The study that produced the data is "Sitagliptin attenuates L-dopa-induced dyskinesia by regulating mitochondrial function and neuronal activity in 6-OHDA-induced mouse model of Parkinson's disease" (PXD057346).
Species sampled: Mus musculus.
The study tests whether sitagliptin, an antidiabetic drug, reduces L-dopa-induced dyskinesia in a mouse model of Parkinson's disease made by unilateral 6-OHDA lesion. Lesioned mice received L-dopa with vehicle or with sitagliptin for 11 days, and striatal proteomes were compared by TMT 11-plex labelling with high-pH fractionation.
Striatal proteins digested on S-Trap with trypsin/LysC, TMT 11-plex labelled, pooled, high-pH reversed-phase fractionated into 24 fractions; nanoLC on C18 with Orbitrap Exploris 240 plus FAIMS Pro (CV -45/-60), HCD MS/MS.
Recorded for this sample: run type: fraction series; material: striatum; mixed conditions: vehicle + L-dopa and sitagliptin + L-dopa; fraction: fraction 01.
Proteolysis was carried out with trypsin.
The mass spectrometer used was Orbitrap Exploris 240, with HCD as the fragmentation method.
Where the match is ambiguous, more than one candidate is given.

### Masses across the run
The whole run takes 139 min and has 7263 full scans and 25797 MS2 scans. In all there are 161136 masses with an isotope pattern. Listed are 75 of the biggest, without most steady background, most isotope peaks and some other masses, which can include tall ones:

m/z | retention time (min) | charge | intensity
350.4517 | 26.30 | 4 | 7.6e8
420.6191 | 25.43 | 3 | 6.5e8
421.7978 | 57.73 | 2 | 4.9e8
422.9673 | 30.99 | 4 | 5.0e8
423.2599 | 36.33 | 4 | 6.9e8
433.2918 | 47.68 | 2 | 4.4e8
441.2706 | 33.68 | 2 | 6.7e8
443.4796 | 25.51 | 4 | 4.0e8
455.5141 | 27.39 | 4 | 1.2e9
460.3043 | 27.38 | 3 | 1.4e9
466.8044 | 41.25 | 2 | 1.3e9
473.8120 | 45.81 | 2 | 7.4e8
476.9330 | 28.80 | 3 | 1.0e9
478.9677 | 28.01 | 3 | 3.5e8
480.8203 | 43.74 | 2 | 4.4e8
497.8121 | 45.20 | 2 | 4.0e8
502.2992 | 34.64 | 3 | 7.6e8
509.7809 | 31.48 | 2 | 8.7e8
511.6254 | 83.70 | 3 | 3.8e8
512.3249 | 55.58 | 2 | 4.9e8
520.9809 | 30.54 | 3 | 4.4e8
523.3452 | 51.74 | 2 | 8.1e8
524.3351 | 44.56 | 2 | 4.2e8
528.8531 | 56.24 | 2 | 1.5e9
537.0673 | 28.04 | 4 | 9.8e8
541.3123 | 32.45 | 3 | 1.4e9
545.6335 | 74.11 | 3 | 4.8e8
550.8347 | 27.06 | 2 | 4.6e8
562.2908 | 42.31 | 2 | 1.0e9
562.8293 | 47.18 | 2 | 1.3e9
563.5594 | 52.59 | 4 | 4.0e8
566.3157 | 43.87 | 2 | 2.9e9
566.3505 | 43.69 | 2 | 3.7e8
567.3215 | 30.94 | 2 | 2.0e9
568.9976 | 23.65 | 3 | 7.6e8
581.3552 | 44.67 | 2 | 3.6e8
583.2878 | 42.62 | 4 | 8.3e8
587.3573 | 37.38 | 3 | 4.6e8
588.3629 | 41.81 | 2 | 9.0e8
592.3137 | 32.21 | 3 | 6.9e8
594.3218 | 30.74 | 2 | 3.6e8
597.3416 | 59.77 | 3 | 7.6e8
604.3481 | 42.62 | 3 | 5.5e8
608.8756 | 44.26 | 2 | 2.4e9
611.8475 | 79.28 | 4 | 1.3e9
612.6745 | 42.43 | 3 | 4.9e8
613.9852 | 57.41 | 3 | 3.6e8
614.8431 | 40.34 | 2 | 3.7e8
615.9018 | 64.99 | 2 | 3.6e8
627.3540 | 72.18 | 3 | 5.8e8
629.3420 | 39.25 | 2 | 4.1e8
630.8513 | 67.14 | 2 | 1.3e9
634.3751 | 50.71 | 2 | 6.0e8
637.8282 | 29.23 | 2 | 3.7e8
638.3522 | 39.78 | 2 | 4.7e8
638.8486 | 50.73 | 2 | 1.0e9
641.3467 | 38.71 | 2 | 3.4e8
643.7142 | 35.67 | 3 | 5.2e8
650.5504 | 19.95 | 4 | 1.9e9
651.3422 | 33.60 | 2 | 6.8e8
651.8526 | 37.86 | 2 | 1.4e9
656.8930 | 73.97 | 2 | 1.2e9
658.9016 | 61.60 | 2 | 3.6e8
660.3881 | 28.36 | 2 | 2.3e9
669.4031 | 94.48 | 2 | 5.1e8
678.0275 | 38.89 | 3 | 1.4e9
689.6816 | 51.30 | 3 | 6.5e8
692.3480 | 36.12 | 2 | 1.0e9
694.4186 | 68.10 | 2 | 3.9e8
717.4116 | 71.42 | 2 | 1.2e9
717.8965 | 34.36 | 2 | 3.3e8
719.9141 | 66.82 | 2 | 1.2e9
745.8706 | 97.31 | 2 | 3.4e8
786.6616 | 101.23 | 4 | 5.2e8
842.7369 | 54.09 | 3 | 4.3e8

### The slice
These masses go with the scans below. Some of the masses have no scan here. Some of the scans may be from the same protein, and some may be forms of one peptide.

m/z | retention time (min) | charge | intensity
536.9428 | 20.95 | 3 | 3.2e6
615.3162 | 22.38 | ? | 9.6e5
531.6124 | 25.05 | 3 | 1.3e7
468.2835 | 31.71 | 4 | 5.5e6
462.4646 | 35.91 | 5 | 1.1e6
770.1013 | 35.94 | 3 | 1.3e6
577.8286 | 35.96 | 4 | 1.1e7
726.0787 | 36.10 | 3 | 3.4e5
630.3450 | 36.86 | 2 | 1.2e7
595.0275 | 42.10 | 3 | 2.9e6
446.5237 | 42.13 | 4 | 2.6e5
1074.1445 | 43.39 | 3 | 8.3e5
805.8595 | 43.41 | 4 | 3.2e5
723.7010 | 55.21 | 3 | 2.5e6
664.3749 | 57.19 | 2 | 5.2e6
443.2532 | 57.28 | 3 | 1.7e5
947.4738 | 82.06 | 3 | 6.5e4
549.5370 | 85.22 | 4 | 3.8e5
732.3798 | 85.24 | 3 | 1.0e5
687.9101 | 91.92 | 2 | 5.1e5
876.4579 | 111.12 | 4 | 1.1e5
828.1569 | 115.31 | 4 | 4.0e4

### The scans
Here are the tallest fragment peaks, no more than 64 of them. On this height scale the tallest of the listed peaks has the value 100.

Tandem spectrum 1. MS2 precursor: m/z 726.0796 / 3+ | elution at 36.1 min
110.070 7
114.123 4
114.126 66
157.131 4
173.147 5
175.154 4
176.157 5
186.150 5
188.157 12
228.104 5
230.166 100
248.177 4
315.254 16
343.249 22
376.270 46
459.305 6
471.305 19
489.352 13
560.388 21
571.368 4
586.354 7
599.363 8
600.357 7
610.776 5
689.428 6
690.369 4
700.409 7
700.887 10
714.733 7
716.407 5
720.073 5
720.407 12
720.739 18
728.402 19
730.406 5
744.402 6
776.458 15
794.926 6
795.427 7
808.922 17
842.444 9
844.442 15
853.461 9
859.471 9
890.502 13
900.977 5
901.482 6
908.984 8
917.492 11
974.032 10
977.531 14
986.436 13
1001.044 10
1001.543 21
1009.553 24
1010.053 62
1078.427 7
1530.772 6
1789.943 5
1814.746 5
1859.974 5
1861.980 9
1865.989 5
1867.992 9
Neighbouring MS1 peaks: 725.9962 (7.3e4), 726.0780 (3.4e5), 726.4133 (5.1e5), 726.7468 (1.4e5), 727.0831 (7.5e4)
First choice: [TMT6plex]-LQQENK[TMT6plex]SNSEALK[TMT6plex]
P(correct): 99%
Annotated peaks:
230.166  tag ion
315.254  a1
343.249  b1
376.270  y1
471.305  b2
489.352  y2
560.388  y3
571.368  a3
599.363  b3
600.357  b6^2
689.428  y4
700.409  a4
700.887  b8^2
716.407  y9-17^2
720.073  p-18^3
720.407  p-17^3
720.739  p-17^3+i
728.402  b4
744.402  b9^2
776.458  y5
808.922  b10^2
842.444  b5
844.442  b11^2
853.461  y11^2
890.502  y6
900.977  b12^2
901.482  b12^2+i
908.984  y12-17^2
917.492  y12^2
977.531  y7

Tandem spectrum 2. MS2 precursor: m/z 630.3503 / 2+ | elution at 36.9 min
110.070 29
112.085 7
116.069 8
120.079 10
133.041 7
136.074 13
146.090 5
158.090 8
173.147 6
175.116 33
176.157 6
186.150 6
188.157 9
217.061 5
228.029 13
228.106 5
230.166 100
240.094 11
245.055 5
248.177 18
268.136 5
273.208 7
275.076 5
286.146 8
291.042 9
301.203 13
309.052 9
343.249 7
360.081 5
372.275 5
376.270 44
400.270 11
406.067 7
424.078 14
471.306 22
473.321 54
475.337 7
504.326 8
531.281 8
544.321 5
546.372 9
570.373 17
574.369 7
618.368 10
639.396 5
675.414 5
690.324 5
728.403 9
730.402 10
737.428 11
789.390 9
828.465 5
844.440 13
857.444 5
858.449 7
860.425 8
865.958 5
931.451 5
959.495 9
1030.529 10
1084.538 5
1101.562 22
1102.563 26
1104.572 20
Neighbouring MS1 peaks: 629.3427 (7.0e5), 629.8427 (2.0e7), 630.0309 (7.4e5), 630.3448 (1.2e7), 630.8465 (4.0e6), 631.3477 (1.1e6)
First choice: [TMT6plex]-AVAVC[Carbamidomethyl]NLQR
P(correct): 99%
Annotated peaks:
112.085  R-17 immonium
133.041  C(cam) immonium
158.090  y1-17
175.116  y1
230.166  tag ion
273.208  a1
286.146  y2-17
301.203  b1
372.275  a2
400.270  b2
471.306  b3
570.373  b4
690.324  y5
730.402  b5
789.390  y6
844.440  b6
860.425  y7
959.495  y8

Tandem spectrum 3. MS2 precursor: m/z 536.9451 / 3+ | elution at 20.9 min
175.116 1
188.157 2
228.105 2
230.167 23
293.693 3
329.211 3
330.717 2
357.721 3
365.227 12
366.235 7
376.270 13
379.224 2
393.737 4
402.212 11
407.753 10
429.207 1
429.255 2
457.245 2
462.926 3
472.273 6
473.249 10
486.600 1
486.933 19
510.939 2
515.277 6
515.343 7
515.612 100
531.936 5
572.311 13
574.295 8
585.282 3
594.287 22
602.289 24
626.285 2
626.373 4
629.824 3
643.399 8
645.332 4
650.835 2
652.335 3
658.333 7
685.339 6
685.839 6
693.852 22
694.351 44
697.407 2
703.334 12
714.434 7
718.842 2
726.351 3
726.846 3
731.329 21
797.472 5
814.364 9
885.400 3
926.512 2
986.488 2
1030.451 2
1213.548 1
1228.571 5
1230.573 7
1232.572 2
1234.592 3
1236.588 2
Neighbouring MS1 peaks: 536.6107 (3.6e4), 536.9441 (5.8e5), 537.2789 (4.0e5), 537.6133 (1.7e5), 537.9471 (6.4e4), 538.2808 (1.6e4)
First choice: [TMT6plex]-GDAEEM[Oxidation]AQRK[TMT6plex]
P(correct): 99%
Annotated peaks:
230.167  tag ion
330.717  y3^2
357.721  y4-17^2
366.235  y4^2
376.270  y1
402.212  b2
473.249  b3
515.343  y2-17
515.612  p-64^3
574.295  a4
602.289  b4
643.399  y3-17
703.334  a5
714.434  y4-17
731.329  b5
814.364  b6-64
885.400  b7-64

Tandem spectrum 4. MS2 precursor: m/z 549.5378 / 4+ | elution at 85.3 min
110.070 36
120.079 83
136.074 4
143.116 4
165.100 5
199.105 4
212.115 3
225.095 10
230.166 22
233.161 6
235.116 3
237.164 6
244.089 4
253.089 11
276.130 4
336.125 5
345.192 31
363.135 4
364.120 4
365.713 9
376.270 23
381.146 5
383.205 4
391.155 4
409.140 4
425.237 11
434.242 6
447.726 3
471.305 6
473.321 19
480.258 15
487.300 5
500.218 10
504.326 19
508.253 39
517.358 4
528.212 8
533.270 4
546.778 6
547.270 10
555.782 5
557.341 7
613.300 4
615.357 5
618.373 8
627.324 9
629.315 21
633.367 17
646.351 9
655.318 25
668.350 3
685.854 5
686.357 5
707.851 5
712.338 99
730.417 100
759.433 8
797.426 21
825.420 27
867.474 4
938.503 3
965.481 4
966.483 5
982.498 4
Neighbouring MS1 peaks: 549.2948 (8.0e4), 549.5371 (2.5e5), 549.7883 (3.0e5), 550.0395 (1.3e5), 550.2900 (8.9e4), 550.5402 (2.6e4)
First choice: [TMT6plex]-DYFGLLFQDHPEQK[TMT6plex]
P(correct): 99%
Annotated peaks:
110.070  H immonium
120.079  F immonium
136.074  Y immonium
225.095  internal DH-28
230.166  tag ion
235.116  internal HP
244.089  internal QD
253.089  internal DH
276.130  internal FQ
345.192  b1
365.713  y4^2
376.270  y1
381.146  internal QDH
391.155  internal FQD
425.237  y5-18^2
434.242  y5^2
480.258  a2
487.300  y2-17
504.326  y2
508.253  b2
528.212  internal FQDH
546.778  y7-18^2
547.270  y7-17^2
555.782  y7^2
615.357  y3-18
627.324  a3
629.315  y8^2
633.367  y3
655.318  b3
685.854  y9^2
686.357  y9^2+i
712.338  b4
730.417  y4
797.426  a5
825.420  b5
867.474  y5
938.503  b6
965.481  y6-17
982.498  y6

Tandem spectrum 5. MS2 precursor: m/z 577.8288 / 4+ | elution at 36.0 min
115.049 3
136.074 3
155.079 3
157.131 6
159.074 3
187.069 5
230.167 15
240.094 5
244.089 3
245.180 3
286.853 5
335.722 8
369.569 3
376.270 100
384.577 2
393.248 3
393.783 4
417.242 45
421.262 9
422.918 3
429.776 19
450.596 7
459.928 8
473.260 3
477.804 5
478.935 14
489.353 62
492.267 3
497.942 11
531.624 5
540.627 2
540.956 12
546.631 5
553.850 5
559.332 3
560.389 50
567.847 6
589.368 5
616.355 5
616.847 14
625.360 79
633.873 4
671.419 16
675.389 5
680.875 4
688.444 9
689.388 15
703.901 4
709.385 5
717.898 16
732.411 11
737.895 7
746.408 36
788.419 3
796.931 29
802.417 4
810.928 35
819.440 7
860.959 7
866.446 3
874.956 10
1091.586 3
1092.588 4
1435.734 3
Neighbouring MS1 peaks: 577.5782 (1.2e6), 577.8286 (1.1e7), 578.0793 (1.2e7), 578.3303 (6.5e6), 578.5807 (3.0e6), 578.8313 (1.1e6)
First choice: [TMT6plex]-K[TMT6plex]RDIYDQGGEQAIK[TMT6plex]
P(correct): 99%
Annotated peaks:
115.049  internal GG
136.074  Y immonium
159.074  internal GE-28
187.069  internal GE
230.167  tag ion
244.089  internal DQ
245.180  y2^2
286.853  b3^3
376.270  y1
417.242  b6^3
421.262  b3-17^2
429.776  b3^2
459.928  b7^3
477.804  b4-17^2
478.935  b8^3
489.353  y2
497.942  b9^3
540.956  b10^3
559.332  b5-17^2
560.389  y3
567.847  b5^2
616.355  b6-18^2
616.847  b6-17^2
625.360  b6^2
671.419  y4-17
680.875  b7-17^2
688.444  y4
689.388  b7^2
709.385  b8-17^2
717.898  b8^2
737.895  b9-17^2
746.408  b9^2
802.417  b10-17^2
810.928  b10^2
866.446  b11-17^2
874.956  b11^2

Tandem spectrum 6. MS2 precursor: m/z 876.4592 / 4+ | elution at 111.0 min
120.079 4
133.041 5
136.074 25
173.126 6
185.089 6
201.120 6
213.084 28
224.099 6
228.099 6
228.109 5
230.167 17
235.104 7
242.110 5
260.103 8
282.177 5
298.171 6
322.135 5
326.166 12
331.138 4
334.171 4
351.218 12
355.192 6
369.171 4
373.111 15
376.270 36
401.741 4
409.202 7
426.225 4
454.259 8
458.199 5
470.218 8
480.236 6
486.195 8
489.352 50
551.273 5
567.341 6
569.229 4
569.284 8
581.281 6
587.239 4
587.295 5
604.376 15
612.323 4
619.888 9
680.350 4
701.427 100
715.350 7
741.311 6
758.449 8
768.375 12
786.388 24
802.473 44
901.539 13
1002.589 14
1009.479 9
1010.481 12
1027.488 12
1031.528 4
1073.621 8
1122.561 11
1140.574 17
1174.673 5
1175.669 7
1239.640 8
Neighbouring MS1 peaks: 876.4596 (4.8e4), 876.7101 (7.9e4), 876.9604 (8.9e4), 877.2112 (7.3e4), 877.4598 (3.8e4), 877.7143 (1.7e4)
First choice: VGTETVQAPGSLVISAYAVC[Carbamidomethyl]PDITATVTPDLK[TMT6plex]
P(correct): 90%
Annotated peaks:
133.041  C(cam) immonium
136.074  Y immonium
173.126  internal TV-28
185.089  internal PD-28
201.120  internal TV
213.084  internal PD
224.099  internal PGS-18
230.167  tag ion
235.104  internal AY
242.110  internal PGS
260.103  internal VC[Carbamidomethyl]
298.171  internal VTP
322.135  internal SAY
326.166  internal PDI
331.138  internal AVC[Carbamidomethyl]
334.171  internal YAV
351.218  y4^2
355.192  internal PGSL
369.171  b4-18
373.111  internal C[Carbamidomethyl]PD
376.270  y1
401.741  y5^2
454.259  internal PGSLV
470.218  b5-18
486.195  internal C[Carbamidomethyl]PDI
489.352  y2
567.341  internal PGSLVI
569.284  b6-18
587.295  b6
604.376  y3
701.427  y4
715.350  b7
768.375  b8-18
786.388  b8
802.473  y5
901.539  y6
1002.589  y7
1009.479  b11-18
1027.488  b11
1073.621  y8
1122.561  b12-18
1140.574  b12
1174.673  y9
1239.640  b13

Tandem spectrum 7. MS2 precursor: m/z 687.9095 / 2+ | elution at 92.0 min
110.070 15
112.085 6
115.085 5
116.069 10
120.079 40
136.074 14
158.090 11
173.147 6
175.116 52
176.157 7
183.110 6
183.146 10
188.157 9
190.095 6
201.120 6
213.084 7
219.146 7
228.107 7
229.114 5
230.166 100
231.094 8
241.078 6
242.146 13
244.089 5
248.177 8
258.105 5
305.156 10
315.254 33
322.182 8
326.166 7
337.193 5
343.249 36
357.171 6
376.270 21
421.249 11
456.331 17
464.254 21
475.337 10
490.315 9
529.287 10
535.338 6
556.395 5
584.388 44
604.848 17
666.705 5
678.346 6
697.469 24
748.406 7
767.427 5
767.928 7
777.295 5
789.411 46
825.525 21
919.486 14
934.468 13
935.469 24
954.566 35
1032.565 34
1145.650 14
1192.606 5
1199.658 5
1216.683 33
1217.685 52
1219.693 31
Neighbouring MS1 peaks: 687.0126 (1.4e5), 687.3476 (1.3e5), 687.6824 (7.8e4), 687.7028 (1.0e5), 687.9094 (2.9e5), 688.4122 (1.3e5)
First choice: [TMT6plex]-LLQLQEVFR
P(correct): 99%
Annotated peaks:
112.085  R-17 immonium
120.079  F immonium
158.090  y1-17
175.116  y1
230.166  tag ion
305.156  y2-17
315.254  a1
322.182  y2
343.249  b1
357.171  internal QEV
421.249  y3
456.331  b2
556.395  a3
584.388  b3
678.346  y5
697.469  b4
825.525  b5
919.486  y7
954.566  b6
1032.565  y8

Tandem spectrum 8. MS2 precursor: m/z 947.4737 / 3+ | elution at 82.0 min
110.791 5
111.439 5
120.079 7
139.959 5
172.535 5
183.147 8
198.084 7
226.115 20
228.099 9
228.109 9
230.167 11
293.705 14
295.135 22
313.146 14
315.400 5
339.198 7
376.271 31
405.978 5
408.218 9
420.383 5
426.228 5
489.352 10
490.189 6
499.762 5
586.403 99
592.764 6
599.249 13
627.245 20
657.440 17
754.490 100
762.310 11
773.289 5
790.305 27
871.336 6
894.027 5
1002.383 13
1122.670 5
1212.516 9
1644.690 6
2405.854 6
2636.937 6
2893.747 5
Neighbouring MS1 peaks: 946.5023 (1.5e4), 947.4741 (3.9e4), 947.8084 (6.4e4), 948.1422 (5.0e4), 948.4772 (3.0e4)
First choice: MTEQHYPDPIQSFSPQSIPAPLK[TMT6plex]
P(correct): 90%
Annotated peaks:
120.079  F immonium
226.115  internal PQ
230.167  tag ion
293.705  y3^2
295.135  internal SPQ-18
313.146  internal SPQ
339.198  internal PIQ
376.271  y1
426.228  internal PIQS
489.352  y2
490.189  b4
586.403  y3
599.249  a5
627.245  b5
657.440  y4
754.490  y5
762.310  a6
790.305  b6
1002.383  b8
1212.516  b10

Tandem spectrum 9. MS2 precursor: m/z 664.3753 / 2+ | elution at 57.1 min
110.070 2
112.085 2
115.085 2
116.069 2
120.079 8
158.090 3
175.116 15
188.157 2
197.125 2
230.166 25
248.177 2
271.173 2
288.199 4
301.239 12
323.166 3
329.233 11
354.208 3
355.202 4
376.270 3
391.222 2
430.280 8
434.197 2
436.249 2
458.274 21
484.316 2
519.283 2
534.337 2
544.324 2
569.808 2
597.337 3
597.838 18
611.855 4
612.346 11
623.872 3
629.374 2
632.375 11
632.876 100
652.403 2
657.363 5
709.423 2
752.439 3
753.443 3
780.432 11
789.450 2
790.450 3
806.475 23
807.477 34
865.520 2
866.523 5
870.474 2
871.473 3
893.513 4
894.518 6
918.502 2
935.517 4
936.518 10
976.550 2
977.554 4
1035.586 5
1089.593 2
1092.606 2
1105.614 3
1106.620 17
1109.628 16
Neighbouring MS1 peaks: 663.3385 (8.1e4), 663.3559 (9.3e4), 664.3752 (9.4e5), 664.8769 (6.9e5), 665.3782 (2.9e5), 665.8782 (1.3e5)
First choice: [TMT6plex]-VEPGPALM[Oxidation]LR
P(correct): 99%
Annotated peaks:
112.085  R-17 immonium
158.090  y1-17
175.116  y1
230.166  tag ion
271.173  y2-17
288.199  y2
301.239  a1
323.166  internal PGPA
329.233  b1
430.280  a2
436.249  internal PGPAL
458.274  b2
484.316  y4-64
612.346  b4
632.375  p-64^2
652.403  y6-64
709.423  y7-64
752.439  a6
780.432  b6
806.475  y8-64
865.520  a7
870.474  y8
893.513  b7
935.517  y9-64
976.550  b8-64

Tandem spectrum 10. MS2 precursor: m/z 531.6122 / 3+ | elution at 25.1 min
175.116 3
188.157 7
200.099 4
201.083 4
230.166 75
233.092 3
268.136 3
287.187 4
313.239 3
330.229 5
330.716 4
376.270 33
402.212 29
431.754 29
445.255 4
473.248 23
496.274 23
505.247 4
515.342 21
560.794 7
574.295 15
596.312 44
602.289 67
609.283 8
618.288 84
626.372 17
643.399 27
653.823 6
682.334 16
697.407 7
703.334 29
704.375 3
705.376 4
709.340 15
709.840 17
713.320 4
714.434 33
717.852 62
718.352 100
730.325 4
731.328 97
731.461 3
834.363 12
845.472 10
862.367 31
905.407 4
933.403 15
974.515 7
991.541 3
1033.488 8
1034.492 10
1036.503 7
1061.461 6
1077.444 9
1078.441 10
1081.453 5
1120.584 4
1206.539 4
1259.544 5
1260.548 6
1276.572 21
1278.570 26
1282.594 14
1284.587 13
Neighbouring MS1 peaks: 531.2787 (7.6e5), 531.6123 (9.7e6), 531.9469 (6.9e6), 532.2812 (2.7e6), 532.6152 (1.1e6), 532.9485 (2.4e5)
Compared with scan 3, the neutral mass is about 16.00 Da lighter. The peaks in common include scan 3's b2, b3, b4, b5, y1 and y3^2.
First choice: [TMT6plex]-GDAEEMAQRK[TMT6plex]
P(correct): 99%
Annotated peaks:
200.099  internal AQ
201.083  internal AE
230.166  tag ion
287.187  b1
330.716  y3^2
376.270  y1
402.212  b2
431.754  y5^2
445.255  a3
473.248  b3
496.274  y6^2
515.342  y2-17
560.794  y7^2
574.295  a4
596.312  y8^2
602.289  b4
609.283  b9^2
643.399  y3-17
653.823  y9^2
703.334  a5
713.320  b5-18
714.434  y4-17
731.328  b5
731.461  y4
845.472  y5-17
862.367  b6
905.407  a7
933.403  b7
974.515  y6-17
991.541  y6
1061.461  b8
1120.584  y7

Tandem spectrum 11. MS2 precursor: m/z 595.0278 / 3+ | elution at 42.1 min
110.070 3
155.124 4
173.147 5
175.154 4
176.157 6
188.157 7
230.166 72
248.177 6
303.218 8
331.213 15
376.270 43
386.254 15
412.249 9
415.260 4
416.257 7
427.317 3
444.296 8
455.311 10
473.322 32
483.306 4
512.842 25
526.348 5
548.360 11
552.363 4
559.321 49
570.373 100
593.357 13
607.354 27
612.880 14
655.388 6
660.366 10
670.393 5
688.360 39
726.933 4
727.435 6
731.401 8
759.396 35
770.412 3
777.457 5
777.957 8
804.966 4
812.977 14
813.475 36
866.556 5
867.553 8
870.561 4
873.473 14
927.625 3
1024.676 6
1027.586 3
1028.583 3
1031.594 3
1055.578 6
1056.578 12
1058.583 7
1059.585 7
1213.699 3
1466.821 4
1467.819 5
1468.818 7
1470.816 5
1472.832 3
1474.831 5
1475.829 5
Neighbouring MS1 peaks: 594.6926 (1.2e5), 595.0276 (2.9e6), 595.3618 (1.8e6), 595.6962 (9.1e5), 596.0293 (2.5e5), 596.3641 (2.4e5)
First choice: [TMT6plex]-TLDEAPK[TMT6plex]PPK[TMT6plex]
P(correct): 99%
Annotated peaks:
230.166  tag ion
303.218  a1
331.213  b1
376.270  y1
444.296  b2
455.311  y2-18
473.322  y2
512.842  y5^2
526.348  internal APK[TMT6plex]
548.360  y6^2
552.363  y3-18
559.321  b3
570.373  y3
607.354  b7^2
612.880  y7^2
655.388  internal EAPK[TMT6plex]
660.366  a4
670.393  y8^2
688.360  b4
726.933  y9^2
727.435  y9^2+i
731.401  a5
759.396  b5
927.625  y4
1024.676  y5
1213.699  b7

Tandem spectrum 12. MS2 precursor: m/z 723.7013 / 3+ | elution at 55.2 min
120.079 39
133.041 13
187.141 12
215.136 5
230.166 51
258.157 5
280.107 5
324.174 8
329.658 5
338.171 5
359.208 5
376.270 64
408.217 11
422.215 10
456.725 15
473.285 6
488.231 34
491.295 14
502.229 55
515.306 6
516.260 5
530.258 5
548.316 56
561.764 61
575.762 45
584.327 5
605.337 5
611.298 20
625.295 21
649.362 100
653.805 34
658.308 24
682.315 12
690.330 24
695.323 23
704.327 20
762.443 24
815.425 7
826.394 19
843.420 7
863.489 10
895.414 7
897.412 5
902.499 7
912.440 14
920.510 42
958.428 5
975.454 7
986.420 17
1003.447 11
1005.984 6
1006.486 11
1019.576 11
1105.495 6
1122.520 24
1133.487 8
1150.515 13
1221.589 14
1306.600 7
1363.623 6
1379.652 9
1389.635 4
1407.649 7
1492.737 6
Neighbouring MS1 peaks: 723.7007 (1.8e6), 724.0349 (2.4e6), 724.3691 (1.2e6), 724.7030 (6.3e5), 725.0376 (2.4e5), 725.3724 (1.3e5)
First choice: [TMT6plex]-ERC[Carbamidomethyl]PAC[Carbamidomethyl]FVGTITGDK[TMT6plex]
P(correct): 99%
Annotated peaks:
120.079  F immonium
133.041  C(cam) immonium
187.141  internal TI-28
215.136  internal TI
230.166  tag ion
258.157  b2^2
329.658  b3-17^2
338.171  b3^2
359.208  b1
376.270  y1
422.215  b5^2
473.285  y2-18
491.295  y2
502.229  b6^2
515.306  b2
548.316  y3
575.762  b7^2
625.295  b8^2
649.362  y4
653.805  b9^2
658.308  b3-17
695.323  b10-18^2
704.327  b10^2
762.443  y5
815.425  a5
826.394  b5-17
843.420  b5
863.489  y6
897.412  b14^2
902.499  y7-18
920.510  y7
975.454  a6
986.420  b6-17
1003.447  b6
1019.576  y8
1122.520  a7
1133.487  b7-17
1150.515  b7
1306.600  b9
1379.652  a10
1389.635  b10-18
1407.649  b10

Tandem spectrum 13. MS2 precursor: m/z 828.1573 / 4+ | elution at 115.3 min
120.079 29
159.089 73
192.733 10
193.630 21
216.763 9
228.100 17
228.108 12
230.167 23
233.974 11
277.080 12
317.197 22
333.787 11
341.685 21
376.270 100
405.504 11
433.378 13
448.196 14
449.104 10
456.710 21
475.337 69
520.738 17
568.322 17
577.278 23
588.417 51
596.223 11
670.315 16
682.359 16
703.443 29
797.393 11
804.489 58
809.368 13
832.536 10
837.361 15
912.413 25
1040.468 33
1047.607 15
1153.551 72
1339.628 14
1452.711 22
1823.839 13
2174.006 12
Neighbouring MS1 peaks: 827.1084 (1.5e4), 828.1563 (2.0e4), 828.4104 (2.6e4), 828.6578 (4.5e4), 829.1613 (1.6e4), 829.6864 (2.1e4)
First choice: [TMT6plex]-SPPGNDDQLWLVM[Oxidation]EFC[Carbamidomethyl]GAGSVTDLVK[TMT6plex]
P(correct): 99%
Annotated peaks:
120.079  F immonium
159.089  W immonium
230.167  tag ion
277.080  internal M[Oxidation]E
317.197  b1
376.270  y1
475.337  y2
568.322  b4
588.417  y3
596.223  internal PPGNDD
682.359  b5
703.443  y4
797.393  b6
804.489  y5
912.413  b7
1040.468  b8
1047.607  y8
1153.551  b9
1339.628  b10
1452.711  b11

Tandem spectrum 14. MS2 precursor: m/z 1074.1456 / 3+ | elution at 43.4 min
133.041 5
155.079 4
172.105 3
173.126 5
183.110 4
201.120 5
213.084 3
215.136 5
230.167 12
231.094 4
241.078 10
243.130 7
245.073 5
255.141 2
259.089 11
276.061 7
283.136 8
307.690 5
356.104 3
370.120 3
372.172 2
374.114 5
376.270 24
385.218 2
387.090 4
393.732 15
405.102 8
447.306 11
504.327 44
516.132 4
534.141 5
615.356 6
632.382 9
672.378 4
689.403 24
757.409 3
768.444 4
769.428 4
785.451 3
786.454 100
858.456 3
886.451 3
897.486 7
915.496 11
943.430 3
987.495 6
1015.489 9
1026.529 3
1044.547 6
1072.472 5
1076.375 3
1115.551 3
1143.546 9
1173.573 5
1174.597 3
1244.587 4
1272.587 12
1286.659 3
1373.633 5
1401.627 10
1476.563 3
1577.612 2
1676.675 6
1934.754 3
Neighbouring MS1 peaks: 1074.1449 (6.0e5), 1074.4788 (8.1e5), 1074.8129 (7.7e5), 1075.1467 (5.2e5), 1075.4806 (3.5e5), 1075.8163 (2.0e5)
First choice: VTEGTIREEQEEC[Carbamidomethyl]DEELEEEPGQGAK[TMT6plex]
P(correct): 99%
Annotated peaks:
133.041  C(cam) immonium
155.079  internal PG
173.126  a2
183.110  b2-18
201.120  b2
213.084  internal TE-18
215.136  internal TI
230.167  tag ion
231.094  internal TE
241.078  internal EE-18
243.130  internal EL
245.073  internal DE
259.089  internal EE
276.061  internal C[Carbamidomethyl]D
283.136  internal PGQ
356.104  internal DEE-18
372.172  internal EEL
374.114  internal DEE
376.270  y1
385.218  y6-17^2
387.090  internal EC[Carbamidomethyl]D-18
393.732  y6^2
405.102  internal EC[Carbamidomethyl]D
447.306  y2
504.327  y3
534.141  internal EEC[Carbamidomethyl]D
615.356  y4-17
632.382  y4
672.378  y5-17
689.403  y5
757.409  b7
769.428  y6-17
786.454  y6
858.456  a8
886.451  b8
897.486  y7-18
915.496  y7
987.495  a9
1015.489  b9
1026.529  y8-18
1115.551  a10
1143.546  b10
1173.573  y9
1244.587  a11
1272.587  b11
1286.659  y10
1373.633  a12
1401.627  b12
1676.675  b14
1934.754  b16

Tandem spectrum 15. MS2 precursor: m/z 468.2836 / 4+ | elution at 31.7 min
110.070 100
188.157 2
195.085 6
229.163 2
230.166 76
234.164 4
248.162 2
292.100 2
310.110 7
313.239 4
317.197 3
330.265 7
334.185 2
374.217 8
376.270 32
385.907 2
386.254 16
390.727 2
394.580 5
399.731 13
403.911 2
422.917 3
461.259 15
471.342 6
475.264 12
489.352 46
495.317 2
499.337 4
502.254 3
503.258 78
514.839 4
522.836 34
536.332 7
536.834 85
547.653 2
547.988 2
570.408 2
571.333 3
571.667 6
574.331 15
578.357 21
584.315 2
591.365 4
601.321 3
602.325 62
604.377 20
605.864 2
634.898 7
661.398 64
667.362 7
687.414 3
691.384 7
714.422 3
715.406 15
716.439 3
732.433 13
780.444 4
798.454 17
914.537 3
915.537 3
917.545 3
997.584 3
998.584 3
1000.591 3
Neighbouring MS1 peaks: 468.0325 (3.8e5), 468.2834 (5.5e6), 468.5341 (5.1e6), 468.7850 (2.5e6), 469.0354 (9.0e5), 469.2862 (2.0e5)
First choice: [TMT6plex]-SGEVIK[TMT6plex]HGDLK[TMT6plex]
P(correct): 99%
Annotated peaks:
110.070  H immonium
195.085  internal HG
230.166  tag ion
310.110  internal HGD
317.197  b1
374.217  b2
376.270  y1
385.907  y6^3
390.727  y5-18^2
399.731  y5^2
403.911  b7^3
422.917  b8^3
461.259  b9^3
471.342  y2-18
475.264  a3
489.352  y2
495.317  internal K[TMT6plex]H
503.258  b3
536.834  b6^2
570.408  internal VIK[TMT6plex]
574.331  a4
578.357  y6^2
584.315  b4-18
602.325  b4
604.377  y3
634.898  y7^2
661.398  y4
667.362  internal K[TMT6plex]HGD
687.414  a5
691.384  b9^2
715.406  b5
780.444  y5-18
798.454  y5

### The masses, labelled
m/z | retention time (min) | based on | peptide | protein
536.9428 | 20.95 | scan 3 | [TMT6plex]-GDAEEM[Oxidation]AQRK[TMT6plex] | Epb41l2
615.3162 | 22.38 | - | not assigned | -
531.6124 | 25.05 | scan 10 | [TMT6plex]-GDAEEMAQRK[TMT6plex] | Epb41l2
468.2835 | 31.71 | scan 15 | [TMT6plex]-SGEVIK[TMT6plex]HGDLK[TMT6plex] | Dnaja4
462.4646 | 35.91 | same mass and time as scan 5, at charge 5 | [TMT6plex]-K[TMT6plex]RDIYDQGGEQAIK[TMT6plex] | Dnaja4
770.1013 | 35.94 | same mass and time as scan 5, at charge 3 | [TMT6plex]-K[TMT6plex]RDIYDQGGEQAIK[TMT6plex] | Dnaja4
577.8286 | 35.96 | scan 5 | [TMT6plex]-K[TMT6plex]RDIYDQGGEQAIK[TMT6plex] | Dnaja4
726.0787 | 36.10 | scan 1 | [TMT6plex]-LQQENK[TMT6plex]SNSEALK[TMT6plex] | Mink1
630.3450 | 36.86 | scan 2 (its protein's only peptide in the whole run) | [TMT6plex]-AVAVC[Carbamidomethyl]NLQR | Lmln (rests on one peptide)
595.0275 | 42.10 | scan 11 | [TMT6plex]-TLDEAPK[TMT6plex]PPK[TMT6plex] | Mink1
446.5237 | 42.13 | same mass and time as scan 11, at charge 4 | [TMT6plex]-TLDEAPK[TMT6plex]PPK[TMT6plex] | Mink1
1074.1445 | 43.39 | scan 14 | VTEGTIREEQEEC[Carbamidomethyl]DEELEEEPGQGAK[TMT6plex] | Epb41l2
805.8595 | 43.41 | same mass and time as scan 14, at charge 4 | VTEGTIREEQEEC[Carbamidomethyl]DEELEEEPGQGAK[TMT6plex] | Epb41l2
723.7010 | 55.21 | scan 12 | [TMT6plex]-ERC[Carbamidomethyl]PAC[Carbamidomethyl]FVGTITGDK[TMT6plex] | Pfas
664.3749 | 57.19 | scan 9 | [TMT6plex]-VEPGPALM[Oxidation]LR | Pfas
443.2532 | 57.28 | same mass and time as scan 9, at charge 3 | [TMT6plex]-VEPGPALM[Oxidation]LR | Pfas
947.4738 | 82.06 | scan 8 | MTEQHYPDPIQSFSPQSIPAPLK[TMT6plex] | Pfas
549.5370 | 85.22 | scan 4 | [TMT6plex]-DYFGLLFQDHPEQK[TMT6plex] | Epb41l2
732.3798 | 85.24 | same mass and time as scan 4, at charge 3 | [TMT6plex]-DYFGLLFQDHPEQK[TMT6plex] | Epb41l2
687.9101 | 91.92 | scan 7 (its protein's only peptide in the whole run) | [TMT6plex]-LLQLQEVFR | Casp2 (rests on one peptide)
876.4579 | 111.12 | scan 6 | VGTETVQAPGSLVISAYAVC[Carbamidomethyl]PDITATVTPDLK[TMT6plex] | Pfas
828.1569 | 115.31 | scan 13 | [TMT6plex]-SPPGNDDQLWLVM[Oxidation]EFC[Carbamidomethyl]GAGSVTDLVK[TMT6plex] | Mink1

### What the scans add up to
- Scans 1, 11 and 13: 3 peptides of Misshapen-like kinase 1 (Mink1, Q9JM52). These scans cover residues 93-118, 358-370 and 785-794 of its 1308 residues.
- Scans 3, 4, 10 and 14: 3 peptides of Band 4.1-like protein 2 (Epb41l2, O70318). These scans cover residues 126-135, 250-263 and 744-769 of its 988 residues.
- Scans 5 and 15: 2 peptides of DnaJ homolog subfamily A member 4 (Dnaja4, Q9JMC3). These scans cover residues 60-73 and 292-302 of its 397 residues.
- Scans 6, 8, 9 and 12: 4 peptides of Phosphoribosylformylglycinamidine synthase (Pfas, Q5SUR0). These scans cover residues 149-171, 582-596, 811-842 and 1210-1219 of its 1337 residues.